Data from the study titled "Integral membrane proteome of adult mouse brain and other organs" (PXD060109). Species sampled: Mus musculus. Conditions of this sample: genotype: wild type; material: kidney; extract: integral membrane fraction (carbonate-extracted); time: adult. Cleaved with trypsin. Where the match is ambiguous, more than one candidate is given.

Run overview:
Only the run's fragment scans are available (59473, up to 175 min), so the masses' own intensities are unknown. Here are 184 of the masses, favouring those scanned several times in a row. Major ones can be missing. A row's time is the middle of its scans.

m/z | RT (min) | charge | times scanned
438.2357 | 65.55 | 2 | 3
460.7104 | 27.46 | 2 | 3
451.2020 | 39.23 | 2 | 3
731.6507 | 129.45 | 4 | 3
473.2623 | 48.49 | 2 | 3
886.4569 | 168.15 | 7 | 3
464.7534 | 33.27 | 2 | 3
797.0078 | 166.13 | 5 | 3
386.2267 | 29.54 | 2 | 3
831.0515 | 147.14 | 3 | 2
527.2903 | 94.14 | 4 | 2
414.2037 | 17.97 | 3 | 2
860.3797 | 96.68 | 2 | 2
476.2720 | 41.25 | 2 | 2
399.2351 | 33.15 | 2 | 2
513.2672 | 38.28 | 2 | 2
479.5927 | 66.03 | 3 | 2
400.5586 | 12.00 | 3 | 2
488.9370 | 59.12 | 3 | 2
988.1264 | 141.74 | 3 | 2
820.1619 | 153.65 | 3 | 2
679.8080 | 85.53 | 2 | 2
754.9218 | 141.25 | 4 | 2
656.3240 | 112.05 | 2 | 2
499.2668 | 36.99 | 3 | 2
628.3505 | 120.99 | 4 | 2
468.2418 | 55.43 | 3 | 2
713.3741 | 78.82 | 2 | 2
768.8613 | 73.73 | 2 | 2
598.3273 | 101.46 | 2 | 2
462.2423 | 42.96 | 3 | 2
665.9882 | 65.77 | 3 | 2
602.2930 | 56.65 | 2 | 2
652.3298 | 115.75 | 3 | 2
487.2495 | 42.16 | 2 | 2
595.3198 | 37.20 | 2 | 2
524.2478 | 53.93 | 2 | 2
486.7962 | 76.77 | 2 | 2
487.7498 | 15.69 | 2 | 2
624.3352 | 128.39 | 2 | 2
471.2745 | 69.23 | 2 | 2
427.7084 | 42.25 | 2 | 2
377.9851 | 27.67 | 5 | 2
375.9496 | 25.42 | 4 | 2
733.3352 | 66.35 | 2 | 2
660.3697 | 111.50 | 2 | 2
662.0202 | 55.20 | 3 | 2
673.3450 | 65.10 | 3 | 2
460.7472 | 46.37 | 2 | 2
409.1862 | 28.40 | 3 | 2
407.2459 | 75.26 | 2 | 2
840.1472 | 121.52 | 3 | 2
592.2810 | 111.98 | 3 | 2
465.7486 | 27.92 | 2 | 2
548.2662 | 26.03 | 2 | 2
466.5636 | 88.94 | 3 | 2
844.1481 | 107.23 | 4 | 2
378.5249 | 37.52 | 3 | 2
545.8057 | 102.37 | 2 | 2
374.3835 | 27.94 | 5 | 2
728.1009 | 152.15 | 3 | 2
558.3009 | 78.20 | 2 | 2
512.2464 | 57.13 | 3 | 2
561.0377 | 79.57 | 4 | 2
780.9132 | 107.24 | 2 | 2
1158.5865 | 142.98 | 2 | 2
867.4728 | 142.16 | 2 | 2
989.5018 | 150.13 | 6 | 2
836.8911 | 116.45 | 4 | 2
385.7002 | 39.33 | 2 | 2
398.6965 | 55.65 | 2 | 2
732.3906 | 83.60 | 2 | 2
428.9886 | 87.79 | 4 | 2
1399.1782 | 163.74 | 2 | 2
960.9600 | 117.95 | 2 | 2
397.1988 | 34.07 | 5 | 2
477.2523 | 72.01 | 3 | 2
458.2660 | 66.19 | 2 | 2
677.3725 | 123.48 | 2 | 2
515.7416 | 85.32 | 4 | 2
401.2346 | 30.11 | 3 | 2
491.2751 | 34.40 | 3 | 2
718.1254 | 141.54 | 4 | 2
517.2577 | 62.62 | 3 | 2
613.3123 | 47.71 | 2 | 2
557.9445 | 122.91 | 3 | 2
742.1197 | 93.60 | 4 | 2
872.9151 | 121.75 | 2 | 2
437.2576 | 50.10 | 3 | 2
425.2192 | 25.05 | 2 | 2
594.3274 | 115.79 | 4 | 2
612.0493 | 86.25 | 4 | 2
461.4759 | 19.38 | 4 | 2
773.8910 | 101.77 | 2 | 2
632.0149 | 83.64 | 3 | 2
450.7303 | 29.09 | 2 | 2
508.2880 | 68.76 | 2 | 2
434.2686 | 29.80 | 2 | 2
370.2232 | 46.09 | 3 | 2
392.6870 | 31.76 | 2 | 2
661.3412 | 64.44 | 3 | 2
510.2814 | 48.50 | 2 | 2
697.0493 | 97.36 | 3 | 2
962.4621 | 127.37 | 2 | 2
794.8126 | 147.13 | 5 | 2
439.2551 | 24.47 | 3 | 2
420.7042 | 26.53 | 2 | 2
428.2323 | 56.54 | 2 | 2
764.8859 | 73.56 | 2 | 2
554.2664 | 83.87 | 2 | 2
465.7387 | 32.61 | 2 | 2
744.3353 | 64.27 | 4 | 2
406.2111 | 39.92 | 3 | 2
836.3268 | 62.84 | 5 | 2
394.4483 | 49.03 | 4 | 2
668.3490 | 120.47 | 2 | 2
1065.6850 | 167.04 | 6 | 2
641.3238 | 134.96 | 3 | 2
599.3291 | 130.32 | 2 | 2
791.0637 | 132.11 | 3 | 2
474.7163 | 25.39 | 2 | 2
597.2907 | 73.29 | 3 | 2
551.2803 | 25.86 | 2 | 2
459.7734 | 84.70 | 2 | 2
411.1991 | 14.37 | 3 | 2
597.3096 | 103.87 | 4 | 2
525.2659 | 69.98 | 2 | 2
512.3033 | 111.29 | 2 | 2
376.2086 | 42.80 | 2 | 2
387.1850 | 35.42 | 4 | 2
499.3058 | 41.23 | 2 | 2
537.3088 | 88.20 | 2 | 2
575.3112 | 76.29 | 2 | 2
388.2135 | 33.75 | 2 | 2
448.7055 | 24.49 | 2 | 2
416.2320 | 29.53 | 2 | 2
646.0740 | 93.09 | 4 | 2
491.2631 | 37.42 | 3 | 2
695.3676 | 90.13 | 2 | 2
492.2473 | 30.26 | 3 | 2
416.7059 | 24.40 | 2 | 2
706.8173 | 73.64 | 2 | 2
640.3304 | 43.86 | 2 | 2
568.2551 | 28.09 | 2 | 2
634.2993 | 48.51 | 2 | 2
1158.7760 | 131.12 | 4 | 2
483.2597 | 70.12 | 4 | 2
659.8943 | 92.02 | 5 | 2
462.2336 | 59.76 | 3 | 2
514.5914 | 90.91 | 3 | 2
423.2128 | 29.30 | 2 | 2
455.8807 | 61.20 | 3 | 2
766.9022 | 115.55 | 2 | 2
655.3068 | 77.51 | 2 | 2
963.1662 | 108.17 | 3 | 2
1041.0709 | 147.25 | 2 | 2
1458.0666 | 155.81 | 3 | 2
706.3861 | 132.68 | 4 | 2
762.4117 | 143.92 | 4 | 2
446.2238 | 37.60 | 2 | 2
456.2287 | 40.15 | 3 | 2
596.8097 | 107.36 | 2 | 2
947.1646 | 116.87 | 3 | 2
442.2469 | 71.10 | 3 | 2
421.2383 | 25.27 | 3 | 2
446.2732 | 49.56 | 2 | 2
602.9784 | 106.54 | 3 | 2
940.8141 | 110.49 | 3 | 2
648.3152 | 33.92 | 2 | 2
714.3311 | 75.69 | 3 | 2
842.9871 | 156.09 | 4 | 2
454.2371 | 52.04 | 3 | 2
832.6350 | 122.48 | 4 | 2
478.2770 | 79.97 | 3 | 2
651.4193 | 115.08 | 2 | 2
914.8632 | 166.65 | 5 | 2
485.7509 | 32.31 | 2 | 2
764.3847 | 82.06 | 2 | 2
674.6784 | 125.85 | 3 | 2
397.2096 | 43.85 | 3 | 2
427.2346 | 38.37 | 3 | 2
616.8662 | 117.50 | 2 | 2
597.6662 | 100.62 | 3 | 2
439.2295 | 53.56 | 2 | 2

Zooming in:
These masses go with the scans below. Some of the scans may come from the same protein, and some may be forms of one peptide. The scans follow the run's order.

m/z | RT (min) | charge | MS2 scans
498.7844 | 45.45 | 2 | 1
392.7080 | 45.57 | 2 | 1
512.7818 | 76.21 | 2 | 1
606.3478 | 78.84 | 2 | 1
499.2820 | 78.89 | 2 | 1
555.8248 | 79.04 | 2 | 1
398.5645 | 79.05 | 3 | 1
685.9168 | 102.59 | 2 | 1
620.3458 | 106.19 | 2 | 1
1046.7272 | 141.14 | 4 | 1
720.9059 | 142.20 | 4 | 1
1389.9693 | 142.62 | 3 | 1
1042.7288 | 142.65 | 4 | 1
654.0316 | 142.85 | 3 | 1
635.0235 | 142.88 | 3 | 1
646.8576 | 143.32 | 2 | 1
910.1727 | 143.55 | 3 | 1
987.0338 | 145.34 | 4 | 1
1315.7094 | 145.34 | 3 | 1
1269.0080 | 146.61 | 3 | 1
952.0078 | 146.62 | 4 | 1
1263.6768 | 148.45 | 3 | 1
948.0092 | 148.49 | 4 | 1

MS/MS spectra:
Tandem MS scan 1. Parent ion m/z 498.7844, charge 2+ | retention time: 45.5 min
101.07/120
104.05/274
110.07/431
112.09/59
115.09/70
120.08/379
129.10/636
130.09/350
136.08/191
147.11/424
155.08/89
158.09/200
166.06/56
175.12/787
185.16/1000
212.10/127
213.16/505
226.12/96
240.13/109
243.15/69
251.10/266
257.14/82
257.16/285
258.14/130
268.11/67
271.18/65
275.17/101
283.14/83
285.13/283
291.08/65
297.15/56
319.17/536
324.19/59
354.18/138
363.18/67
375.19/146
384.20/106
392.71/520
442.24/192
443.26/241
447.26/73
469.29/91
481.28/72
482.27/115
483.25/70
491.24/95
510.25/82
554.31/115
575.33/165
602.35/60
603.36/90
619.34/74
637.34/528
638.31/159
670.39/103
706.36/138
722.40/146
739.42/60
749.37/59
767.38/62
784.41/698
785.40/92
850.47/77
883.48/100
Rank 1: LVFHGPAQK - 0.99
From: Broad substrate specificity ATP-binding cassette transporter ABCG2 (Abcg2, Q7TMS5)
Peak assignments: {"147.11": "y1+", "275.17": "y2+", "443.26": "y4+", "637.34": "y6+", "319.17": "y6++", "784.41": "y7+", "392.71": "y7++", "883.48": "y8+", "442.24": "y8++", "213.16": "b2+", "554.31": "b5+", "722.40": "b7+", "129.10": "y1-H2O+", "130.09": "y1-NH3+", "258.14": "y2-NH3+", "483.25": "y5-NH3+", "767.38": "y7-NH3+", "384.20": "y7-NH3++", "185.16": "a2+", "155.08": "int GP", "226.12": "int GPA", "257.14": "int FH-CO", "285.13": "int FH", "297.15": "int PAQ", "354.18": "int GPAQ", "363.18": "int HGPA", "101.07": "imm Q", "110.07": "imm H", "120.08": "imm F"}

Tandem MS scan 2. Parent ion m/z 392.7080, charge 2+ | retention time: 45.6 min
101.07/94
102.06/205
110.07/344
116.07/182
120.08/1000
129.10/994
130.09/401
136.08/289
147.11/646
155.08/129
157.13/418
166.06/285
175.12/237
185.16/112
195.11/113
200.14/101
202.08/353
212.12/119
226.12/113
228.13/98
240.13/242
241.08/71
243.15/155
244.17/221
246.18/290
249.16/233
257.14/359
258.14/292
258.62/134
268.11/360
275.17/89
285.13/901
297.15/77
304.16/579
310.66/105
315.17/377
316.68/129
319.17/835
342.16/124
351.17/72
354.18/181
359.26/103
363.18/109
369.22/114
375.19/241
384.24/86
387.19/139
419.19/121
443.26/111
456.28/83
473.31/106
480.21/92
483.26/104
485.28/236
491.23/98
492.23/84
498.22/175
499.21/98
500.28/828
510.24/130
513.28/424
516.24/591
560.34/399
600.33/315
Compared with scan 1, the neutral mass is about 212.15 Da lighter. The peaks in common include scan 1's y1+, y2+, y4+ and y6++. Shifted by that mass: scan 1's b5+ to 342.16 (b3+ here), b7+ to 510.24 (b5+ here).
Rank 1: FHGPAQK - 0.98
From: Broad substrate specificity ATP-binding cassette transporter ABCG2 (Abcg2, Q7TMS5)
Peak assignments: {"147.11": "y1+", "275.17": "y2+", "443.26": "y4+", "500.28": "y5+", "319.17": "y6++", "285.13": "b2+", "342.16": "b3+", "510.24": "b5+", "129.10": "y1-H2O+", "130.09": "y1-NH3+", "258.14": "y2-NH3+", "483.26": "y5-NH3+", "310.66": "y6-NH3++", "257.14": "a2+", "226.12": "int GPA", "297.15": "int PAQ", "354.18": "int GPAQ", "363.18": "int HGPA", "101.07": "imm Q", "110.07": "imm H", "120.08": "imm F"}

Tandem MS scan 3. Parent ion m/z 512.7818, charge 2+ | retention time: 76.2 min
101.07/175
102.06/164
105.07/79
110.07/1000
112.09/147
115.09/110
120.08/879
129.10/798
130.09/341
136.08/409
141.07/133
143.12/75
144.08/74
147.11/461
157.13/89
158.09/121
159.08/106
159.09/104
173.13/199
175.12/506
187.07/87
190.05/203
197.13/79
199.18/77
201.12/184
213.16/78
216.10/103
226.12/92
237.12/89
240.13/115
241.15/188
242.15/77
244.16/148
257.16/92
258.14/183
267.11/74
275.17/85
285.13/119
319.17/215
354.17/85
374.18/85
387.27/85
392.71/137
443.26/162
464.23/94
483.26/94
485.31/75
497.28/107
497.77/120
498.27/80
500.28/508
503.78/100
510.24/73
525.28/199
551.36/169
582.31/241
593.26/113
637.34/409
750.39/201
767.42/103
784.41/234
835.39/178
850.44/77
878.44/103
Compared with scan 1, the neutral mass is about 27.99 Da heavier. Shared peaks include that scan's y1+, y2+, y4+, y6+, y6++, y7+ and y7++. Shifted by that mass: that scan's b2+ to 241.15, b5+ to 582.31, b7+ to 750.39.
Rank 1: (+27.99)-LVFHGPAQK - 0.85
From: Broad substrate specificity ATP-binding cassette transporter ABCG2 (Abcg2, Q7TMS5)
Peak assignments: {"147.11": "y1+", "275.17": "y2+", "443.26": "y4+", "500.28": "y5+", "637.34": "y6+", "319.17": "y6++", "784.41": "y7+", "392.71": "y7++", "241.15": "b2+", "525.28": "b4+", "582.31": "b5+", "750.39": "b7+", "878.44": "b8+", "129.10": "y1-H2O+", "130.09": "y1-NH3+", "257.16": "y2-H2O+", "258.14": "y2-NH3+", "483.26": "y5-NH3+", "213.16": "a2+", "503.78": "parent-H2O++", "226.12": "int GPA", "285.13": "int FH", "354.17": "int GPAQ", "101.07": "imm Q", "110.07": "imm H", "120.08": "imm F"}

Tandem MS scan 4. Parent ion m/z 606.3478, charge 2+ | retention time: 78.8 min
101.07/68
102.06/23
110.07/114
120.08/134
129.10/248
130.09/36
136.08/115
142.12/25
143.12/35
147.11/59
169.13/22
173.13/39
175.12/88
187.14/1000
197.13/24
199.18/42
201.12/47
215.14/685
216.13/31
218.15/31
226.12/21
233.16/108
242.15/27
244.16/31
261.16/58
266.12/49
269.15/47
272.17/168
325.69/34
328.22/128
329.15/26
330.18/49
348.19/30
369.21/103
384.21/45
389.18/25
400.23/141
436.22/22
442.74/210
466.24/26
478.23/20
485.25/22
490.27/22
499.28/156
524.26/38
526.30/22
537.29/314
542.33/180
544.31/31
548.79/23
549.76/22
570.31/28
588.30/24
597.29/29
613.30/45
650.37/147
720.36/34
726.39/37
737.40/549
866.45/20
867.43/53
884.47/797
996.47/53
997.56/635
Rank 1: TIIFSIHQPR - 0.99
From: Broad substrate specificity ATP-binding cassette transporter ABCG2 (Abcg2, Q7TMS5)
Peak assignments: {"175.12": "y1+", "272.17": "y2+", "400.23": "y3+", "537.29": "y4+", "650.37": "y5+", "325.69": "y5++", "737.40": "y6+", "369.21": "y6++", "884.47": "y7+", "442.74": "y7++", "997.56": "y8+", "499.28": "y8++", "215.14": "b2+", "328.22": "b3+", "490.27": "y8-H2O++", "197.13": "b2-H2O+", "544.31": "b5-H2O+", "187.14": "a2+", "173.13": "int SI-CO", "201.12": "int SI", "226.12": "int QP", "233.16": "int IF-CO", "261.16": "int IF", "266.12": "int HQ", "330.18": "int IFS-H2O", "348.19": "int IFS", "466.24": "int SIHQ", "485.25": "int FSIH", "101.07": "imm Q", "110.07": "imm H", "120.08": "imm F"}

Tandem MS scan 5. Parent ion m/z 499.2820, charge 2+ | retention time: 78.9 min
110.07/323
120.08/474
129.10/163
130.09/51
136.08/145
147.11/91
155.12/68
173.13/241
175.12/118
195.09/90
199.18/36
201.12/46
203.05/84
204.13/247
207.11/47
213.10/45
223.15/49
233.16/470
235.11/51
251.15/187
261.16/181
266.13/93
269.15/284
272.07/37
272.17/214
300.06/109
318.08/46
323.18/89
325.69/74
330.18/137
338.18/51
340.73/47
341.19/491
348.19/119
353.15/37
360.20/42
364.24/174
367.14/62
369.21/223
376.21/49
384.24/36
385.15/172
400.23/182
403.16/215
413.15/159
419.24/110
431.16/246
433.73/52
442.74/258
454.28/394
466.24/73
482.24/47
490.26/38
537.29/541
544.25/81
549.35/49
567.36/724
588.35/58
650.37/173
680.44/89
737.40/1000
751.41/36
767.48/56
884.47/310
Against scan 4, the neutral mass is about 214.13 Da lighter. Shared peaks include scan 4's y3+, y4+, y5+, y5++, y6+, y6++, y7+ and y7++.
Rank 1: IFSIHQPR - 0.99
From: Broad substrate specificity ATP-binding cassette transporter ABCG2 (Abcg2, Q7TMS5)
Peak assignments: {"175.12": "y1+", "272.17": "y2+", "400.23": "y3+", "537.29": "y4+", "269.15": "y4++", "650.37": "y5+", "325.69": "y5++", "737.40": "y6+", "369.21": "y6++", "884.47": "y7+", "442.74": "y7++", "261.16": "b2+", "348.19": "b3+", "360.20": "y6-H2O++", "433.73": "y7-H2O++", "330.18": "b3-H2O+", "233.16": "a2+", "173.13": "int SI-CO", "201.12": "int SI", "207.11": "int FS-CO", "223.15": "int IH-CO", "235.11": "int FS", "251.15": "int IH", "266.13": "int HQ", "338.18": "int SIH", "466.24": "int SIHQ", "110.07": "imm H", "120.08": "imm F"}

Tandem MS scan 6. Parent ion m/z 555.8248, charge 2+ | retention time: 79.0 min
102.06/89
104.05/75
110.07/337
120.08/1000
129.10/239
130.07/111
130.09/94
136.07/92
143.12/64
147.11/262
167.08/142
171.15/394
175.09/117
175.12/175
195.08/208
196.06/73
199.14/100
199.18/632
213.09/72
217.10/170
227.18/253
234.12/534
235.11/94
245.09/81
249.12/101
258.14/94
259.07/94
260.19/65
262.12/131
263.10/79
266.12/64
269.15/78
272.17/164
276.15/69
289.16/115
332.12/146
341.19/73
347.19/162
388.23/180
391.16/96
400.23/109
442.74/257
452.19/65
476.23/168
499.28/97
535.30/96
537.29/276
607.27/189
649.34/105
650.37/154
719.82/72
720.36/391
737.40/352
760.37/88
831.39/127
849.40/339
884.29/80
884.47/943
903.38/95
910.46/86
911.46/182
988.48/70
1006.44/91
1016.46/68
Against scan 4, this peptide measures about 101.05 Da lighter. Shared peaks include that scan's y2+, y3+, y4+, y5+, y6+, y7+, y7++ and y8++. Moved by the same mass: scan 4's b3+ to 227.18 (b2+ here).
Rank 1: IIFSIHQPR - 0.99
From: Broad substrate specificity ATP-binding cassette transporter ABCG2 (Abcg2, Q7TMS5)
Peak assignments: {"175.12": "y1+", "272.17": "y2+", "400.23": "y3+", "537.29": "y4+", "269.15": "y4++", "650.37": "y5+", "737.40": "y6+", "884.47": "y7+", "442.74": "y7++", "499.28": "y8++", "227.18": "b2+", "199.18": "a2+", "217.10": "int FS-H2O", "235.11": "int FS", "266.12": "int HQ", "110.07": "imm H", "120.08": "imm F"}

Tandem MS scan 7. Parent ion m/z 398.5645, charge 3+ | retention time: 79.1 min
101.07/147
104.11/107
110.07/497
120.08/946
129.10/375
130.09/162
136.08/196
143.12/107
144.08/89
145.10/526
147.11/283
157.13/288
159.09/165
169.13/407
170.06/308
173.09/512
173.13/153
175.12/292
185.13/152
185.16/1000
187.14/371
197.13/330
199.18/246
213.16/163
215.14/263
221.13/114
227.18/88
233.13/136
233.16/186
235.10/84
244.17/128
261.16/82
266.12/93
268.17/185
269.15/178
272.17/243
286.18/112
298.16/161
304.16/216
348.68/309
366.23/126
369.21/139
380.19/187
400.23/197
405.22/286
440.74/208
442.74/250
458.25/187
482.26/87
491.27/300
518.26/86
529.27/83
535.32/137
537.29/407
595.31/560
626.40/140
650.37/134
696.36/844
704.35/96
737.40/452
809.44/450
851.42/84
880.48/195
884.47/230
Against scan 4, the neutral mass is about 18.01 Da lighter. Shared peaks include scan 4's y2+, y3+, y4+, y5+, y6+, y6++, y7+ and y7++. Shifted by that mass: that scan's b2+ to 197.13.
Rank 1: T(-18.01)IIFSIHQPR - 0.80
From: Broad substrate specificity ATP-binding cassette transporter ABCG2 (Abcg2, Q7TMS5), if the peptide is right
Peak assignments: {"175.12": "y1+", "272.17": "y2+", "400.23": "y3+", "537.29": "y4+", "269.15": "y4++", "650.37": "y5+", "737.40": "y6+", "369.21": "y6++", "884.47": "y7+", "442.74": "y7++", "197.13": "b2+", "169.13": "a2+", "101.07": "imm Q", "110.07": "imm H", "120.08": "imm F"}

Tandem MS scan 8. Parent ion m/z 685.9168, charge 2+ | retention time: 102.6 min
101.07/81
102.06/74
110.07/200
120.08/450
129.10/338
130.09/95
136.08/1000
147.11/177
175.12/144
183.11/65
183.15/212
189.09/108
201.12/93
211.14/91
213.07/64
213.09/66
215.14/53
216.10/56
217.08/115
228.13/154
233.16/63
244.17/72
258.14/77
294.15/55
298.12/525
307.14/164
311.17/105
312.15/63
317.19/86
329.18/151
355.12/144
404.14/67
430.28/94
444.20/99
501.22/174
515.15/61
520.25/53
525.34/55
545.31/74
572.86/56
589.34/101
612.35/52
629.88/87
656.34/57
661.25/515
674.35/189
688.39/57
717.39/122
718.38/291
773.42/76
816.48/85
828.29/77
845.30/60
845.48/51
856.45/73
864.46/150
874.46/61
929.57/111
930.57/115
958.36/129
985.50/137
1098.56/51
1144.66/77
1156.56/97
Rank 1: INTIIKELGLEK - 0.90
From: Broad substrate specificity ATP-binding cassette transporter ABCG2 (Abcg2, Q7TMS5)
Peak assignments: {"147.11": "y1+", "688.39": "y6+", "816.48": "y7+", "929.57": "y8+", "228.13": "b2+", "329.18": "b3+", "129.10": "y1-H2O+", "130.09": "y1-NH3+", "258.14": "y2-H2O+", "311.17": "b3-H2O+", "312.15": "b3-NH3+", "102.06": "imm E", "930.57": "y8+ M+1"}

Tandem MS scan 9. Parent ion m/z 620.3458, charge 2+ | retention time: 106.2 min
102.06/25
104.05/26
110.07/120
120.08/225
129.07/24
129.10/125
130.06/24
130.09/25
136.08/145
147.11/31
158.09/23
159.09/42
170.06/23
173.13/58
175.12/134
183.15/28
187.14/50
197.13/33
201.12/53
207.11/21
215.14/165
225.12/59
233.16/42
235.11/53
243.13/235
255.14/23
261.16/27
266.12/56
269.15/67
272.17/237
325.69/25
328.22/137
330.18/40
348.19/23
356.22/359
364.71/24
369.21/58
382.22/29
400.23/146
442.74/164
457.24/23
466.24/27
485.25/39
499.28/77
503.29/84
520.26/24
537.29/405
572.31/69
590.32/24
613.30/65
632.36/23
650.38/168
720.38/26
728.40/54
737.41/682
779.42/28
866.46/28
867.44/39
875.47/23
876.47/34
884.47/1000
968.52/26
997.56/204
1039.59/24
Compared with scan 4, the neutral mass is about 28.00 Da heavier. The peaks in common include scan 4's y5+, y5++, y6+, y6++, y7+, y7++, y8+ and y8++. Shifted by that mass: scan 4's b2+ to 243.13, b3+ to 356.22.
Rank 1: (+27.99)-TIIFSIHQPR - 0.90
From: Broad substrate specificity ATP-binding cassette transporter ABCG2 (Abcg2, Q7TMS5)
Peak assignments: {"175.12": "y1+", "272.17": "y2+", "400.23": "y3+", "537.29": "y4+", "650.38": "y5+", "325.69": "y5++", "737.41": "y6+", "369.21": "y6++", "884.47": "y7+", "442.74": "y7++", "997.56": "y8+", "499.28": "y8++", "243.13": "b2+", "356.22": "b3+", "503.29": "b4+", "590.32": "b5+", "968.52": "b8+", "158.09": "y1-NH3+", "255.14": "y2-NH3+", "382.22": "y3-H2O+", "520.26": "y4-NH3+", "720.38": "y6-NH3+", "866.46": "y7-H2O+", "867.44": "y7-NH3+", "225.12": "b2-H2O+", "572.31": "b5-H2O+", "102.06": "a1+", "215.14": "a2+", "328.22": "a3+", "173.13": "int SI-CO", "201.12": "int SI", "207.11": "int FS-CO", "233.16": "int IF-CO", "235.11": "int FS", "261.16": "int IF", "266.12": "int HQ", "330.18": "int IFS-H2O", "348.19": "int IFS", "466.24": "int SIHQ", "485.25": "int FSIH", "110.07": "imm H", "120.08": "imm F"}

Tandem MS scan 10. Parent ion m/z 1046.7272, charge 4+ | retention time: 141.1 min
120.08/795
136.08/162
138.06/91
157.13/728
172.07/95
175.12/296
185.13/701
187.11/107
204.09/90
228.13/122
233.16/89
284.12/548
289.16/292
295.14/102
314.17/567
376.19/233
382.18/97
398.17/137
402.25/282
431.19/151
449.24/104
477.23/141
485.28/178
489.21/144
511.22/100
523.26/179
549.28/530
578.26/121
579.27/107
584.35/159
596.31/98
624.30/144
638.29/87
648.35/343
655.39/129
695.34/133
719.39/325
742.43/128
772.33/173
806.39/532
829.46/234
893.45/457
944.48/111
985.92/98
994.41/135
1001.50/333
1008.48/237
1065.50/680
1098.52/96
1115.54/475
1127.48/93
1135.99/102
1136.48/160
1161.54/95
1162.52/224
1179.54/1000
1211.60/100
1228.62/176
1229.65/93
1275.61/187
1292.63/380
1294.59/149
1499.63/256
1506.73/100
Rank 1: ALEYFASAGYHC(+57.02)EPYNNPADFFLDVINGDSSAVM(+15.99)LNR - 0.99
From: Broad substrate specificity ATP-binding cassette transporter ABCG2 (Abcg2, Q7TMS5)
Peak assignments: {"175.12": "y1+", "289.16": "y2+", "402.25": "y3+", "549.28": "y4+", "648.35": "y5+", "719.39": "y6+", "893.45": "y8+", "1008.48": "y9+", "1065.50": "y10+", "1179.54": "y11+", "1292.63": "y12+", "1506.73": "y14+", "185.13": "b2+", "314.17": "b3+", "477.23": "b4+", "624.30": "b5+", "695.34": "b6+", "1499.63": "b13+", "994.41": "b17++", "485.28": "y4-CH4SO+", "584.35": "y5-CH4SO+", "655.39": "y6-CH4SO+", "742.43": "y7-CH4SO+", "829.46": "y8-CH4SO+", "944.48": "y9-CH4SO+", "1001.50": "y10-CH4SO+", "1115.54": "y11-CH4SO+", "1161.54": "y11-H2O+", "1162.52": "y11-NH3+", "1228.62": "y12-CH4SO+", "1275.61": "y12-NH3+", "157.13": "a2+", "449.24": "a4+", "596.31": "a5+", "172.07": "int NG", "228.13": "int IN", "284.12": "int PAD", "295.14": "int FF", "376.19": "int FLD", "382.18": "int YFA", "398.17": "int NPAD", "431.19": "int PADF", "489.21": "int PYNN", "511.22": "int EYFA", "523.26": "int DFFL", "578.26": "int PADFF", "120.08": "imm F", "136.08": "imm Y"}

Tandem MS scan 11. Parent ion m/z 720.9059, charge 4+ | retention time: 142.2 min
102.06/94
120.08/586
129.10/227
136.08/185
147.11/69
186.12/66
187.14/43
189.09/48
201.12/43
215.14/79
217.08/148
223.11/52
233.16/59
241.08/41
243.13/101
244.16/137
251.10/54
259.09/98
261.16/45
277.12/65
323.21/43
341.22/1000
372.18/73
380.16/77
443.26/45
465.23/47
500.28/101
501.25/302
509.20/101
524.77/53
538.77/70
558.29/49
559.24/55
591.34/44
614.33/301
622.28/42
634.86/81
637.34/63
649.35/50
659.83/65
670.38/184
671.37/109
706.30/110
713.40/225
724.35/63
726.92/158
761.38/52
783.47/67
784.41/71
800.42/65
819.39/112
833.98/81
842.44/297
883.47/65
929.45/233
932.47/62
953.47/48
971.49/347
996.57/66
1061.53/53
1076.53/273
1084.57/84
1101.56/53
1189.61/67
Compared with scan 1, this peptide measures about 1884.04 Da heavier. The peaks in common include that scan's y1+, y4+, y6+, y7+ and y8+.
Rank 1: YSIFKLFDSLTLLASGKLVFHGPAQK - 0.99
From: Broad substrate specificity ATP-binding cassette transporter ABCG2 (Abcg2, Q7TMS5)
Peak assignments: {"147.11": "y1+", "443.26": "y4+", "500.28": "y5+", "637.34": "y6+", "784.41": "y7+", "883.47": "y8+", "996.57": "y9+", "591.34": "y11++", "634.86": "y12++", "670.38": "y13++", "726.92": "y14++", "783.47": "y15++", "833.98": "y16++", "251.10": "b2+", "1101.56": "b9+", "129.10": "y1-H2O+", "649.35": "b11-H2O++", "223.11": "a2+", "120.08": "imm F", "136.08": "imm Y"}
Probable second peptide in the scan: TDVNKIEEFLEEVLC(+57.02)PPK (3+), giving b2+ 217.08, y2+ 244.16, y3+ 341.22, y4+ 501.25, b5+ 558.29, y5+ 614.33, b6+ 671.37, y6+ 713.40, b7+ 800.42, y7+ 842.44, b8+ 929.45, y8+ 971.49, b9+ 1076.53, y9+ 1084.57, b10+ 1189.61

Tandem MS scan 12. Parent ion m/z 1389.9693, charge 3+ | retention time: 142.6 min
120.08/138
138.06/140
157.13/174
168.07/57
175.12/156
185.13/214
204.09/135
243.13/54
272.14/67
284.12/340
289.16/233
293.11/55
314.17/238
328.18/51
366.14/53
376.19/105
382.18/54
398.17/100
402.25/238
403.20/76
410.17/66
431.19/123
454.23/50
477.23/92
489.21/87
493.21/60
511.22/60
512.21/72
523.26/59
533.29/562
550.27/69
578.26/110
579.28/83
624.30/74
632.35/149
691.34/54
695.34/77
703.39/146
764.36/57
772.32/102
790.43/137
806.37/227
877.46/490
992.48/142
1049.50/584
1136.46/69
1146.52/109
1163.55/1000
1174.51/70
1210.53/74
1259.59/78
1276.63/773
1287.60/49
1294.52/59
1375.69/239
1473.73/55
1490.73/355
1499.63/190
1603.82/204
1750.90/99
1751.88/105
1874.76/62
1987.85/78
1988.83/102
Relative to scan 10, this peptide measures about 15.99 Da lighter. Shared peaks include scan 10's b3+, b4+, b5+, b6+, b13+, y1+, y2+ and y3+. Shifted by that mass: scan 10's y4+ to 533.29, y5+ to 632.35, y6+ to 703.39, y8+ to 877.46, y9+ to 992.48.
Rank 1: ALEYFASAGYHC(+57.02)EPYNNPADFFLDVINGDSSAVMLNR - 0.99
From: Broad substrate specificity ATP-binding cassette transporter ABCG2 (Abcg2, Q7TMS5)
Peak assignments: {"175.12": "y1+", "289.16": "y2+", "402.25": "y3+", "533.29": "y4+", "632.35": "y5+", "703.39": "y6+", "790.43": "y7+", "877.46": "y8+", "992.48": "y9+", "1049.50": "y10+", "1163.55": "y11+", "1276.63": "y12+", "1375.69": "y13+", "1490.73": "y14+", "1603.82": "y15+", "185.13": "b2+", "314.17": "b3+", "477.23": "b4+", "624.30": "b5+", "695.34": "b6+", "1499.63": "b13+", "272.14": "y2-NH3+", "1146.52": "y11-NH3+", "764.36": "b7-H2O+", "157.13": "a2+", "243.13": "int LE", "284.12": "int PAD", "293.11": "int EY", "328.18": "int LDV", "376.19": "int FLD", "382.18": "int YFA", "398.17": "int NPAD", "410.17": "int DFF", "431.19": "int PADF", "489.21": "int PYNN", "511.22": "int EYFA", "523.26": "int DFFL", "578.26": "int PADFF", "120.08": "imm F"}

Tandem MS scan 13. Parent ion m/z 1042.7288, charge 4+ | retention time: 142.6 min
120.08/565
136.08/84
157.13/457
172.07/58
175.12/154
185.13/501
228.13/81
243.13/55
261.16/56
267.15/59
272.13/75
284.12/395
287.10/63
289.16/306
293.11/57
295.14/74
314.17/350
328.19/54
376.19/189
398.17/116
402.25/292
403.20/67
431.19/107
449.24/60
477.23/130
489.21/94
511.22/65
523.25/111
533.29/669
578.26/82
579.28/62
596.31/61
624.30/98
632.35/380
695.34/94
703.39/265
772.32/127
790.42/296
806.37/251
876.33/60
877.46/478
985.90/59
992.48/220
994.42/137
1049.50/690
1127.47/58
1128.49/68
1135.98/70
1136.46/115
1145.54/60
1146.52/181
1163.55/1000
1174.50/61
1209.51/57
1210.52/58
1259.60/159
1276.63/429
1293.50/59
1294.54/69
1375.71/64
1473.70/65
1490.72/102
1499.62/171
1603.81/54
The same neutral mass as scan 12, in a different charge state and at about the same time. The peaks in common include that scan's y8+, y9+, y10+, y11+, y12+, y13+, y14+ and y15+.
Rank 1: ALEYFASAGYHC(+57.02)EPYNNPADFFLDVINGDSSAVMLNR - 0.99
From: Broad substrate specificity ATP-binding cassette transporter ABCG2 (Abcg2, Q7TMS5)
Peak assignments: {"175.12": "y1+", "289.16": "y2+", "402.25": "y3+", "533.29": "y4+", "267.15": "y4++", "632.35": "y5+", "703.39": "y6+", "790.42": "y7+", "877.46": "y8+", "992.48": "y9+", "1049.50": "y10+", "1163.55": "y11+", "1276.63": "y12+", "1375.71": "y13+", "1490.72": "y14+", "1603.81": "y15+", "185.13": "b2+", "314.17": "b3+", "477.23": "b4+", "624.30": "b5+", "695.34": "b6+", "1499.62": "b13+", "994.42": "b17++", "1135.98": "b20++", "1209.51": "b21++", "272.13": "y2-NH3+", "1145.54": "y11-H2O+", "1146.52": "y11-NH3+", "1259.60": "y12-NH3+", "1473.70": "y14-NH3+", "985.90": "b17-NH3++", "1127.47": "b20-NH3++", "157.13": "a2+", "449.24": "a4+", "172.07": "int NG", "228.13": "int IN", "243.13": "int LE", "261.16": "int FL", "284.12": "int PAD", "287.10": "int NGD", "293.11": "int EY", "295.14": "int FF", "328.19": "int LDV", "376.19": "int FLD", "398.17": "int NPAD", "431.19": "int PADF", "489.21": "int PYNN", "511.22": "int EYFA", "523.25": "int DFFL", "578.26": "int PADFF", "120.08": "imm F", "136.08": "imm Y"}

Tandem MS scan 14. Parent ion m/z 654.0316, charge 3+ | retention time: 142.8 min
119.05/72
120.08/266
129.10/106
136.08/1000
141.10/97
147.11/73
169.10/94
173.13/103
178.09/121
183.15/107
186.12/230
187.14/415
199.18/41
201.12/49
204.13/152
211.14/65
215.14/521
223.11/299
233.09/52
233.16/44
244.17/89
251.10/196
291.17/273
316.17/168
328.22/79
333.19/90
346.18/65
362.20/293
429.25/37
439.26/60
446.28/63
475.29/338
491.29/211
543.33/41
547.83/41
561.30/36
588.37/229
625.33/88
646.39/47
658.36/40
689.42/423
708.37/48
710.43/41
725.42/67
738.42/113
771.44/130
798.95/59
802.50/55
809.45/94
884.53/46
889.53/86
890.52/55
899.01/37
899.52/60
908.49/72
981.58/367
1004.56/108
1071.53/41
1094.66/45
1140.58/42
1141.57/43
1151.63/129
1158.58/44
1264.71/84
Rank 1: YSIFK(+57.02)LFDSLTLLASGK - 0.90
From: Broad substrate specificity ATP-binding cassette transporter ABCG2 (Abcg2, Q7TMS5)
Peak assignments: {"147.11": "y1+", "204.13": "y2+", "291.17": "y3+", "362.20": "y4+", "475.29": "y5+", "588.37": "y6+", "689.42": "y7+", "802.50": "y8+", "889.53": "y9+", "1004.56": "y10+", "1151.63": "y11+", "1264.71": "y12+", "725.42": "y13++", "798.95": "y14++", "899.01": "y16++", "251.10": "b2+", "809.45": "b6+", "1158.58": "b9+", "129.10": "y1-H2O+", "186.12": "y2-H2O+", "233.09": "b2-H2O+", "346.18": "b3-H2O+", "1140.58": "b9-H2O+", "223.11": "a2+", "173.13": "int SI-CO", "187.14": "int LT-CO", "201.12": "int SI", "215.14": "int LT", "328.22": "int LTL", "333.19": "int FK(+57.02)", "446.28": "int IFK(+57.02)", "561.30": "int K(+57.02)LFD", "120.08": "imm F", "136.08": "imm Y", "899.52": "y16++ M+1"}

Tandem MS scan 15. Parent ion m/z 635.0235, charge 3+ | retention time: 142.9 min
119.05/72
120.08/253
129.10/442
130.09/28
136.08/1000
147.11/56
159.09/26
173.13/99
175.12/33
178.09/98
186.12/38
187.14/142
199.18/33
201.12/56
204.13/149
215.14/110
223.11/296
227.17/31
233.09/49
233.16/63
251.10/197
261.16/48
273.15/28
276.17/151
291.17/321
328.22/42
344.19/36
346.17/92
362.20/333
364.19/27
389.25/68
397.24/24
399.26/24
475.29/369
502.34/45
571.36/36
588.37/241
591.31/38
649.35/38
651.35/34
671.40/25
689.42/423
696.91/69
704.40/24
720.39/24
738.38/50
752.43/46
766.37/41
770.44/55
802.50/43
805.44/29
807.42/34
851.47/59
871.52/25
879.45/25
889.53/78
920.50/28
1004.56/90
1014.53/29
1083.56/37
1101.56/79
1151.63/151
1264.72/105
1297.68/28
Compared with scan 14, the neutral mass is about 57.02 Da lighter. The peaks in common include that scan's y5+, y6+, y7+, y8+, y9+, y10+, y11+ and y12+. Moved by the same mass, divided by the ion's charge: that scan's b6+ to 752.43, b9+ to 1101.56, y13++ to 696.91, y14++ to 770.44.
Rank 1: YSIFKLFDSLTLLASGK - 0.99
From: Broad substrate specificity ATP-binding cassette transporter ABCG2 (Abcg2, Q7TMS5)
Peak assignments: {"147.11": "y1+", "204.13": "y2+", "291.17": "y3+", "362.20": "y4+", "475.29": "y5+", "588.37": "y6+", "689.42": "y7+", "802.50": "y8+", "889.53": "y9+", "1004.56": "y10+", "1151.63": "y11+", "1264.72": "y12+", "696.91": "y13++", "770.44": "y14++", "251.10": "b2+", "364.19": "b3+", "752.43": "b6+", "1014.53": "b8+", "1101.56": "b9+", "129.10": "y1-H2O+", "130.09": "y1-NH3+", "186.12": "y2-H2O+", "273.15": "y3-H2O+", "344.19": "y4-H2O+", "671.40": "y7-H2O+", "871.52": "y9-H2O+", "233.09": "b2-H2O+", "346.17": "b3-H2O+", "1083.56": "b9-H2O+", "1297.68": "b11-H2O+", "649.35": "b11-H2O++", "223.11": "a2+", "173.13": "int SI-CO", "187.14": "int LT-CO", "199.18": "int LL-CO", "201.12": "int SI", "215.14": "int LT", "227.17": "int LL", "233.16": "int IF-CO", "261.16": "int IF", "276.17": "int FK", "328.22": "int LTL", "389.25": "int IFK", "399.26": "int TLLA", "502.34": "int IFKL", "120.08": "imm F", "136.08": "imm Y"}

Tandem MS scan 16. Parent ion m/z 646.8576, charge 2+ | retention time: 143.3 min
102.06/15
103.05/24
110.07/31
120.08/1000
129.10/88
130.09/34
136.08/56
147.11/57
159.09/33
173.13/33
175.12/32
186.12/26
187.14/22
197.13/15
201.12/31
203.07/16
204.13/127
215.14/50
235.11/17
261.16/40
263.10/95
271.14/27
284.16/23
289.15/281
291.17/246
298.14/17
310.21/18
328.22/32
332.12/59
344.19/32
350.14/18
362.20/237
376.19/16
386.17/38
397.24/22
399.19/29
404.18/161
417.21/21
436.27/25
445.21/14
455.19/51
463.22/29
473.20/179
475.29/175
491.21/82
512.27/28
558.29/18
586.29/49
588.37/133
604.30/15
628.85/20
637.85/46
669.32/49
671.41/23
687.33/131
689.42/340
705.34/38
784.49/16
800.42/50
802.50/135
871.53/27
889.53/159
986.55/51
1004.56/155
Against scan 15, this peptide measures about 610.35 Da lighter. Recurring here: scan 15's y3+, y4+, y5+, y6+, y7+, y8+, y9+ and y10+. Shifted by that mass: that scan's b8+ to 404.18 (b3+ here), b9+ to 491.21 (b4+ here).
Rank 1: (+27.99)-LFDSLTLLASGK - 0.85
From: Broad substrate specificity ATP-binding cassette transporter ABCG2 (Abcg2, Q7TMS5)
Peak assignments: {"147.11": "y1+", "204.13": "y2+", "291.17": "y3+", "362.20": "y4+", "475.29": "y5+", "588.37": "y6+", "689.42": "y7+", "802.50": "y8+", "889.53": "y9+", "1004.56": "y10+", "289.15": "b2+", "404.18": "b3+", "491.21": "b4+", "604.30": "b5+", "705.34": "b6+", "129.10": "y1-H2O+", "130.09": "y1-NH3+", "186.12": "y2-H2O+", "344.19": "y4-H2O+", "671.41": "y7-H2O+", "784.49": "y8-H2O+", "436.27": "y9-H2O++", "986.55": "y10-H2O+", "271.14": "b2-H2O+", "386.17": "b3-H2O+", "473.20": "b4-H2O+", "586.29": "b5-H2O+", "687.33": "b6-H2O+", "800.42": "b7-H2O+", "261.16": "a2+", "376.19": "a3+", "463.22": "a4+", "637.85": "parent-H2O++", "173.13": "int SL-CO", "187.14": "int LT-CO", "197.13": "int LT-H2O", "201.12": "int SL", "203.07": "int DS", "215.14": "int LT", "235.11": "int FD-CO", "263.10": "int FD", "310.21": "int LTL-H2O", "328.22": "int LTL", "332.12": "int FDS-H2O", "350.14": "int FDS", "120.08": "imm F"}

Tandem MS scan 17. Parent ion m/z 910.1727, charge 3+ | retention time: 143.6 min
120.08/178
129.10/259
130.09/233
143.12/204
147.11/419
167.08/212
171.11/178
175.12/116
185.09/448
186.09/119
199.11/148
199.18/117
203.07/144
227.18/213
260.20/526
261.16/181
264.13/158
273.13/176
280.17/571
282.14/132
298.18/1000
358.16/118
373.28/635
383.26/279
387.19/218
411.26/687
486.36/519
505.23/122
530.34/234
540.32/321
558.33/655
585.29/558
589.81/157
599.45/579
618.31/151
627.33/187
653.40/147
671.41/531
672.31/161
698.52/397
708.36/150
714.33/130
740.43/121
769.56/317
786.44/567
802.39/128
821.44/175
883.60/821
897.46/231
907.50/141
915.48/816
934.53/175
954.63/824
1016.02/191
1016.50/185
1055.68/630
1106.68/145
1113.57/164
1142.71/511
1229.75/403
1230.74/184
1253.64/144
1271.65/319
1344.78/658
Rank 1: PSILFLDEPTTGLDSSTANAVLLLLK - 0.99
From: Broad substrate specificity ATP-binding cassette transporter ABCG2 (Abcg2, Q7TMS5)
Peak assignments: {"147.11": "y1+", "260.20": "y2+", "373.28": "y3+", "486.36": "y4+", "599.45": "y5+", "698.52": "y6+", "769.56": "y7+", "883.60": "y8+", "954.63": "y9+", "1055.68": "y10+", "1142.71": "y11+", "1229.75": "y12+", "1344.78": "y13+", "185.09": "b2+", "298.18": "b3+", "411.26": "b4+", "558.33": "b5+", "671.41": "b6+", "786.44": "b7+", "915.48": "b8+", "1113.57": "b10+", "1271.65": "b12+", "129.10": "y1-H2O+", "130.09": "y1-NH3+", "167.08": "b2-H2O+", "280.17": "b3-H2O+", "540.32": "b5-H2O+", "653.40": "b6-H2O+", "897.46": "b8-H2O+", "1253.64": "b12-H2O+", "383.26": "a4+", "530.34": "a5+", "143.12": "int GL-CO", "171.11": "int GL", "186.09": "int AN", "199.11": "int PT", "199.18": "int IL-CO", "203.07": "int DS", "227.18": "int IL", "261.16": "int LF", "387.19": "int TGLD", "505.23": "int FLDE", "585.29": "int PTTGLD", "120.08": "imm F"}

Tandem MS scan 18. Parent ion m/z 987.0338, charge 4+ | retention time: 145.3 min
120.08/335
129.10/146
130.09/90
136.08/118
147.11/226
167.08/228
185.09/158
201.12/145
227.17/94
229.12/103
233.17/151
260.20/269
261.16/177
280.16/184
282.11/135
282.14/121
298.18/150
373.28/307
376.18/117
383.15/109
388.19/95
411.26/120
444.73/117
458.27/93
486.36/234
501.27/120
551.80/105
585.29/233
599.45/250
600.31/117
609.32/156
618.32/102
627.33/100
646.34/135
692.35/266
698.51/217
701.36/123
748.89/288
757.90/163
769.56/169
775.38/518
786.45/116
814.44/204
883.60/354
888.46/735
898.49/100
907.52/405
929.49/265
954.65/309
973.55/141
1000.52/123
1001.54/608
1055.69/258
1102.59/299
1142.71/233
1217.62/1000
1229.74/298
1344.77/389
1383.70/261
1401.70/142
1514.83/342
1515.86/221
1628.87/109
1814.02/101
Compared with scan 17, this peptide measures about 1216.61 Da heavier. Shared peaks include that scan's y6+, y7+, y8+, y9+, y10+, y11+, y12+ and y13+. Shifted by that mass: that scan's b2+ to 1401.70 (b13+ here).
Rank 1: RTSIGMELITDPSILFLDEPTTGLDSSTANAVLLLLK - 0.99
From: Broad substrate specificity ATP-binding cassette transporter ABCG2 (Abcg2, Q7TMS5)
Peak assignments: {"147.11": "y1+", "260.20": "y2+", "373.28": "y3+", "486.36": "y4+", "599.45": "y5+", "698.51": "y6+", "769.56": "y7+", "883.60": "y8+", "954.65": "y9+", "1055.69": "y10+", "1142.71": "y11+", "1229.74": "y12+", "1344.77": "y13+", "1814.02": "y18+", "907.52": "y18++", "458.27": "b4+", "646.34": "b6+", "775.38": "b7+", "388.19": "b7++", "888.46": "b8+", "444.73": "b8++", "1001.54": "b9+", "501.27": "b9++", "1102.59": "b10+", "551.80": "b10++", "1217.62": "b11+", "609.32": "b11++", "1401.70": "b13+", "701.36": "b13++", "757.90": "b14++", "814.44": "b15++", "129.10": "y1-H2O+", "130.09": "y1-NH3+", "600.31": "b11-H2O++", "1383.70": "b13-H2O+", "692.35": "b13-H2O++", "748.89": "b14-H2O++", "973.55": "a9+", "167.08": "int PS-H2O", "185.09": "int PS", "201.12": "int SI", "227.17": "int LI", "229.12": "int LD", "233.17": "int LF-CO", "261.16": "int LF", "280.16": "int PSI-H2O", "298.18": "int PSI", "376.18": "int FLD", "411.26": "int PSIL", "585.29": "int PTTGLD", "120.08": "imm F"}

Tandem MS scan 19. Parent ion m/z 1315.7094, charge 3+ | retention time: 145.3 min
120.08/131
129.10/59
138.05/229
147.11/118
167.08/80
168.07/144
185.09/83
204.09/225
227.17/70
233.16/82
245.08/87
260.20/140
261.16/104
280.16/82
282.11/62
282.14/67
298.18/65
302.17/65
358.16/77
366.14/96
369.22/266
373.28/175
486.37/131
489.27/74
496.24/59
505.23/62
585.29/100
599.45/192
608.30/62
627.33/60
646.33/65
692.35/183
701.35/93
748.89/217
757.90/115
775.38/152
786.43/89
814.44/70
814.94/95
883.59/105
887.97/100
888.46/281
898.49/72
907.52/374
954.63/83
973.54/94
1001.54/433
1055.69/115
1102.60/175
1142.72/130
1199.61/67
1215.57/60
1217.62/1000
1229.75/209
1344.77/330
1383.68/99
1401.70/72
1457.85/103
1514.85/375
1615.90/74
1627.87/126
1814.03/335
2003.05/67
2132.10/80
The same neutral mass as scan 18, in a different charge state and at about the same time. The peaks in common include that scan's y8+, y9+, y10+, y11+, y12+, y13+, y18+ and y18++.
Rank 1: RTSIGMELITDPSILFLDEPTTGLDSSTANAVLLLLK - 0.99
From: Broad substrate specificity ATP-binding cassette transporter ABCG2 (Abcg2, Q7TMS5)
Peak assignments: {"147.11": "y1+", "260.20": "y2+", "373.28": "y3+", "486.37": "y4+", "599.45": "y5+", "883.59": "y8+", "954.63": "y9+", "1055.69": "y10+", "1142.72": "y11+", "1229.75": "y12+", "1344.77": "y13+", "1457.85": "y14+", "1814.03": "y18+", "907.52": "y18++", "646.33": "b6+", "775.38": "b7+", "888.46": "b8+", "1001.54": "b9+", "1102.60": "b10+", "1217.62": "b11+", "1401.70": "b13+", "701.35": "b13++", "757.90": "b14++", "1627.87": "b15+", "814.44": "b15++", "887.97": "b16++", "2003.05": "b18+", "2132.10": "b19+", "129.10": "y1-H2O+", "1199.61": "b11-H2O+", "1383.68": "b13-H2O+", "692.35": "b13-H2O++", "748.89": "b14-H2O++", "167.08": "int PS-H2O", "185.09": "int PS", "227.17": "int LI", "233.16": "int LF-CO", "245.08": "int DE", "261.16": "int LF", "280.16": "int PSI-H2O", "298.18": "int PSI", "302.17": "int TSI", "358.16": "int LDE", "489.27": "int LFLD", "505.23": "int FLDE", "585.29": "int PTTGLD", "120.08": "imm F", "814.94": "b15++ M+1"}

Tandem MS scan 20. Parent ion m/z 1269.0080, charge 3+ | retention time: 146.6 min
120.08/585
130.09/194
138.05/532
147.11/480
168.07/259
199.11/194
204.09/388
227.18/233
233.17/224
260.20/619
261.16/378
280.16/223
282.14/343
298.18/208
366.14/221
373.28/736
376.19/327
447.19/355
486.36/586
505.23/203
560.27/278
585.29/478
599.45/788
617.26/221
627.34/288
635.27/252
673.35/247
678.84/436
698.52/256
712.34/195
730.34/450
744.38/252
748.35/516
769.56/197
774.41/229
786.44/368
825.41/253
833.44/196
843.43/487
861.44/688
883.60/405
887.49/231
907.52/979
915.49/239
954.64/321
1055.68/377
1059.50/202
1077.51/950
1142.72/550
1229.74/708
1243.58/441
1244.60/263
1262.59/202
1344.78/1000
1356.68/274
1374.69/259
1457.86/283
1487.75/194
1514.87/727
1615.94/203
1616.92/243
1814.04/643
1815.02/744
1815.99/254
Compared with scan 18, this peptide measures about 140.10 Da lighter. Shared peaks include that scan's y8+, y9+, y10+, y11+, y12+, y13+, y18+ and y18++. Moved by the same mass: scan 18's b7+ to 635.27 (b6+ here), b8+ to 748.35 (b7+ here), b9+ to 861.44 (b8+ here), b11+ to 1077.51 (b10+ here).
Rank 1: TSIGM(+15.99)ELITDPSILFLDEPTTGLDSSTANAVLLLLK - 0.99
From: Broad substrate specificity ATP-binding cassette transporter ABCG2 (Abcg2, Q7TMS5)
Peak assignments: {"147.11": "y1+", "260.20": "y2+", "373.28": "y3+", "486.36": "y4+", "599.45": "y5+", "698.52": "y6+", "769.56": "y7+", "883.60": "y8+", "954.64": "y9+", "1055.68": "y10+", "1142.72": "y11+", "1229.74": "y12+", "1344.78": "y13+", "1457.86": "y14+", "1514.87": "y15+", "1615.94": "y16+", "1814.04": "y18+", "907.52": "y18++", "635.27": "b6+", "748.35": "b7+", "861.44": "b8+", "1077.51": "b10+", "1374.69": "b13+", "1487.75": "b14+", "130.09": "y1-NH3+", "617.26": "b6-H2O+", "730.34": "b7-H2O+", "843.43": "b8-H2O+", "1059.50": "b10-H2O+", "1243.58": "b12-H2O+", "1356.68": "b13-H2O+", "833.44": "a8+", "199.11": "int PT", "227.18": "int LI", "233.17": "int LF-CO", "261.16": "int LF", "280.16": "int PSI-H2O", "298.18": "int PSI", "376.19": "int FLD", "447.19": "int IGM(+15.99)E", "505.23": "int FLDE", "585.29": "int PTTGLD", "120.08": "imm F"}

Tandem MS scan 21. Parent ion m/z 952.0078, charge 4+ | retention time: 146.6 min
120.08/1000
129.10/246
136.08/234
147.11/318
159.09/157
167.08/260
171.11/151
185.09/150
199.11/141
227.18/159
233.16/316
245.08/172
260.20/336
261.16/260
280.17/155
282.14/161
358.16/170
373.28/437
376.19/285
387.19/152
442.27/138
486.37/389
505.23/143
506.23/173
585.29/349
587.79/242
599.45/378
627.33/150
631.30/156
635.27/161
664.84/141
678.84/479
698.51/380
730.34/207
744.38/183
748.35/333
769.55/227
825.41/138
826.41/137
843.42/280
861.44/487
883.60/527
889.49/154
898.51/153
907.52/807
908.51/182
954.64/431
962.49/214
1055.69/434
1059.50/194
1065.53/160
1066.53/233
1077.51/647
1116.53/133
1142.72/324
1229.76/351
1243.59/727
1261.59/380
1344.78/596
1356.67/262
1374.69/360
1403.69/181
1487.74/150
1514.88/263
The same neutral mass as scan 20, at another charge and at about the same time. The peaks in common include that scan's y8+, y9+, y10+, y11+, y12+, y13+, y15+ and y18++.
Rank 1: TSIGM(+15.99)ELITDPSILFLDEPTTGLDSSTANAVLLLLK - 0.99
From: Broad substrate specificity ATP-binding cassette transporter ABCG2 (Abcg2, Q7TMS5)
Peak assignments: {"147.11": "y1+", "260.20": "y2+", "373.28": "y3+", "486.37": "y4+", "599.45": "y5+", "698.51": "y6+", "769.55": "y7+", "883.60": "y8+", "954.64": "y9+", "1055.69": "y10+", "1142.72": "y11+", "1229.76": "y12+", "1344.78": "y13+", "1514.88": "y15+", "907.52": "y18++", "506.23": "b5+", "635.27": "b6+", "748.35": "b7+", "861.44": "b8+", "962.49": "b9+", "1077.51": "b10+", "1261.59": "b12+", "1374.69": "b13+", "1487.74": "b14+", "129.10": "y1-H2O+", "898.51": "y18-H2O++", "730.34": "b7-H2O+", "843.42": "b8-H2O+", "1059.50": "b10-H2O+", "1243.59": "b12-H2O+", "1356.67": "b13-H2O+", "167.08": "int PS-H2O", "171.11": "int IG", "185.09": "int PS", "199.11": "int PT", "227.18": "int LI", "233.16": "int LF-CO", "245.08": "int DE", "261.16": "int LF", "358.16": "int LDE", "376.19": "int FLD", "387.19": "int TGLD", "505.23": "int FLDE", "585.29": "int PTTGLD", "120.08": "imm F"}

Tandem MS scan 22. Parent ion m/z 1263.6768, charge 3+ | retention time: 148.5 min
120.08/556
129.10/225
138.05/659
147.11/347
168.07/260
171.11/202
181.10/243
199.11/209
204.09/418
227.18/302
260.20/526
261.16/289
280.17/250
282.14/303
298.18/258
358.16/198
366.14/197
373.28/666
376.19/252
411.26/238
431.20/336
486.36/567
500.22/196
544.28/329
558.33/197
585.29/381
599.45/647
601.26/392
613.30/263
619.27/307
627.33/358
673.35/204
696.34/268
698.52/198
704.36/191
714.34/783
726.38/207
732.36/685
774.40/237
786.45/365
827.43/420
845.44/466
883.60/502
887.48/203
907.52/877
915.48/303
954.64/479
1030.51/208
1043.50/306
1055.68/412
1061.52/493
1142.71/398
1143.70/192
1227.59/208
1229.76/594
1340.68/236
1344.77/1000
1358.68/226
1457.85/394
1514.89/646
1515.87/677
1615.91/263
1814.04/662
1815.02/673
Against scan 21, the neutral mass is about 15.99 Da lighter. Recurring here: that scan's y8+, y9+, y10+, y11+, y12+, y13+, y15+ and y18++. Moved by the same mass: scan 21's b6+ to 619.27, b7+ to 732.36, b8+ to 845.44, b10+ to 1061.52, b13+ to 1358.68.
Rank 1: TSIGMELITDPSILFLDEPTTGLDSSTANAVLLLLK - 0.99
From: Broad substrate specificity ATP-binding cassette transporter ABCG2 (Abcg2, Q7TMS5)
Peak assignments: {"147.11": "y1+", "260.20": "y2+", "373.28": "y3+", "486.36": "y4+", "599.45": "y5+", "698.52": "y6+", "883.60": "y8+", "954.64": "y9+", "1055.68": "y10+", "1142.71": "y11+", "1229.76": "y12+", "1344.77": "y13+", "1457.85": "y14+", "1514.89": "y15+", "1615.91": "y16+", "1814.04": "y18+", "907.52": "y18++", "619.27": "b6+", "732.36": "b7+", "845.44": "b8+", "1061.52": "b10+", "1358.68": "b13+", "129.10": "y1-H2O+", "601.26": "b6-H2O+", "714.34": "b7-H2O+", "827.43": "b8-H2O+", "1043.50": "b10-H2O+", "1227.59": "b12-H2O+", "1340.68": "b13-H2O+", "704.36": "a7+", "171.11": "int IG", "181.10": "int PT-H2O", "199.11": "int PT", "227.18": "int LI", "261.16": "int LF", "280.17": "int PSI-H2O", "298.18": "int PSI", "376.19": "int FLD", "411.26": "int PSIL", "431.20": "int IGME", "558.33": "int PSILF", "585.29": "int PTTGLD", "120.08": "imm F"}

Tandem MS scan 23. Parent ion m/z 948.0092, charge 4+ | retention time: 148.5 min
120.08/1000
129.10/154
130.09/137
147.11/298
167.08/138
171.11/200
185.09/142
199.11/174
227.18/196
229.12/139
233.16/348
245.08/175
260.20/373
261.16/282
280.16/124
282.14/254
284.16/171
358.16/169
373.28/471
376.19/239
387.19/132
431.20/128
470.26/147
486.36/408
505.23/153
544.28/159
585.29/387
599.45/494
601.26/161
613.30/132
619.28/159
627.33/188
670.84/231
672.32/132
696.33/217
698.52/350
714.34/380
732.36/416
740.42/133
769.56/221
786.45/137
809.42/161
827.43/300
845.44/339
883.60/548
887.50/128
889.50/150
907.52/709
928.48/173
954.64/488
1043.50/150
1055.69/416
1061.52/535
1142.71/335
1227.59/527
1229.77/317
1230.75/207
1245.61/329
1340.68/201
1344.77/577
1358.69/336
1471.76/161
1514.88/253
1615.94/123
Same neutral mass as scan 22, at another charge and at about the same time. Shared peaks include scan 22's y8+, y9+, y10+, y11+, y13+, y15+, y16+ and y18++.
Rank 1: TSIGMELITDPSILFLDEPTTGLDSSTANAVLLLLK - 0.99
From: Broad substrate specificity ATP-binding cassette transporter ABCG2 (Abcg2, Q7TMS5)
Peak assignments: {"147.11": "y1+", "260.20": "y2+", "373.28": "y3+", "486.36": "y4+", "599.45": "y5+", "698.52": "y6+", "769.56": "y7+", "883.60": "y8+", "954.64": "y9+", "1055.69": "y10+", "1142.71": "y11+", "1344.77": "y13+", "1514.88": "y15+", "1615.94": "y16+", "907.52": "y18++", "619.28": "b6+", "732.36": "b7+", "845.44": "b8+", "1061.52": "b10+", "1245.61": "b12+", "1358.69": "b13+", "1471.76": "b14+", "129.10": "y1-H2O+", "130.09": "y1-NH3+", "284.16": "b3-H2O+", "714.34": "b7-H2O+", "827.43": "b8-H2O+", "928.48": "b9-H2O+", "1043.50": "b10-H2O+", "1227.59": "b12-H2O+", "1340.68": "b13-H2O+", "167.08": "int PS-H2O", "171.11": "int IG", "185.09": "int PS", "199.11": "int PT", "227.18": "int LI", "229.12": "int LD", "233.16": "int LF-CO", "245.08": "int DE", "261.16": "int LF", "358.16": "int LDE", "376.19": "int FLD", "387.19": "int TGLD", "431.20": "int IGME", "470.26": "int PTTGL", "505.23": "int FLDE", "585.29": "int PTTGLD", "120.08": "imm F"}

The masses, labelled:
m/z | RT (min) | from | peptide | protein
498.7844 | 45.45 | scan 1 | LVFHGPAQK | Abcg2
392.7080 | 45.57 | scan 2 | FHGPAQK | Abcg2
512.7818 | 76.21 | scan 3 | (+27.99)-LVFHGPAQK | Abcg2
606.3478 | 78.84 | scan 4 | TIIFSIHQPR | Abcg2
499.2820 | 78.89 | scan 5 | IFSIHQPR | Abcg2
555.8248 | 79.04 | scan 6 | IIFSIHQPR | Abcg2
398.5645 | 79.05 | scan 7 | T(-18.01)IIFSIHQPR (uncertain) | Abcg2, if the peptide is right
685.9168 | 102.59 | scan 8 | INTIIKELGLEK | Abcg2
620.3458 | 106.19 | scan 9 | (+27.99)-TIIFSIHQPR | Abcg2
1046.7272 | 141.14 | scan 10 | ALEYFASAGYHC(+57.02)EPYNNPADFFLDVINGDSSAVM(+15.99)LNR | Abcg2
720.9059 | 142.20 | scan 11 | YSIFKLFDSLTLLASGKLVFHGPAQK | Abcg2
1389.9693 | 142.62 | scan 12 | ALEYFASAGYHC(+57.02)EPYNNPADFFLDVINGDSSAVMLNR | Abcg2
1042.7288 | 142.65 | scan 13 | ALEYFASAGYHC(+57.02)EPYNNPADFFLDVINGDSSAVMLNR | Abcg2
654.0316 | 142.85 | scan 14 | YSIFK(+57.02)LFDSLTLLASGK | Abcg2
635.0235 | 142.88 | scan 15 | YSIFKLFDSLTLLASGK | Abcg2
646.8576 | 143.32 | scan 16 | (+27.99)-LFDSLTLLASGK | Abcg2
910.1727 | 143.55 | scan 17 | PSILFLDEPTTGLDSSTANAVLLLLK | Abcg2
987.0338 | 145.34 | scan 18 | RTSIGMELITDPSILFLDEPTTGLDSSTANAVLLLLK | Abcg2
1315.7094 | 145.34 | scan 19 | RTSIGMELITDPSILFLDEPTTGLDSSTANAVLLLLK | Abcg2
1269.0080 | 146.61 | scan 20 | TSIGM(+15.99)ELITDPSILFLDEPTTGLDSSTANAVLLLLK | Abcg2
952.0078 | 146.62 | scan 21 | TSIGM(+15.99)ELITDPSILFLDEPTTGLDSSTANAVLLLLK | Abcg2
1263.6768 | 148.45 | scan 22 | TSIGMELITDPSILFLDEPTTGLDSSTANAVLLLLK | Abcg2
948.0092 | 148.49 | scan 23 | TSIGMELITDPSILFLDEPTTGLDSSTANAVLLLLK | Abcg2

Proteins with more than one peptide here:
- Scans 1, 2, 3, 4, 5, 6, 8, 9, 10, 11, 12, 13, 14, 15, 16, 17, 18, 19, 20, 21, 22 and 23: 13 peptides of Broad substrate specificity ATP-binding cassette transporter ABCG2 (Abcg2, Q7TMS5). These scans cover residues 160-171, 192-228 and 236-308 of its 657 residues. Scan 7 may belong here too.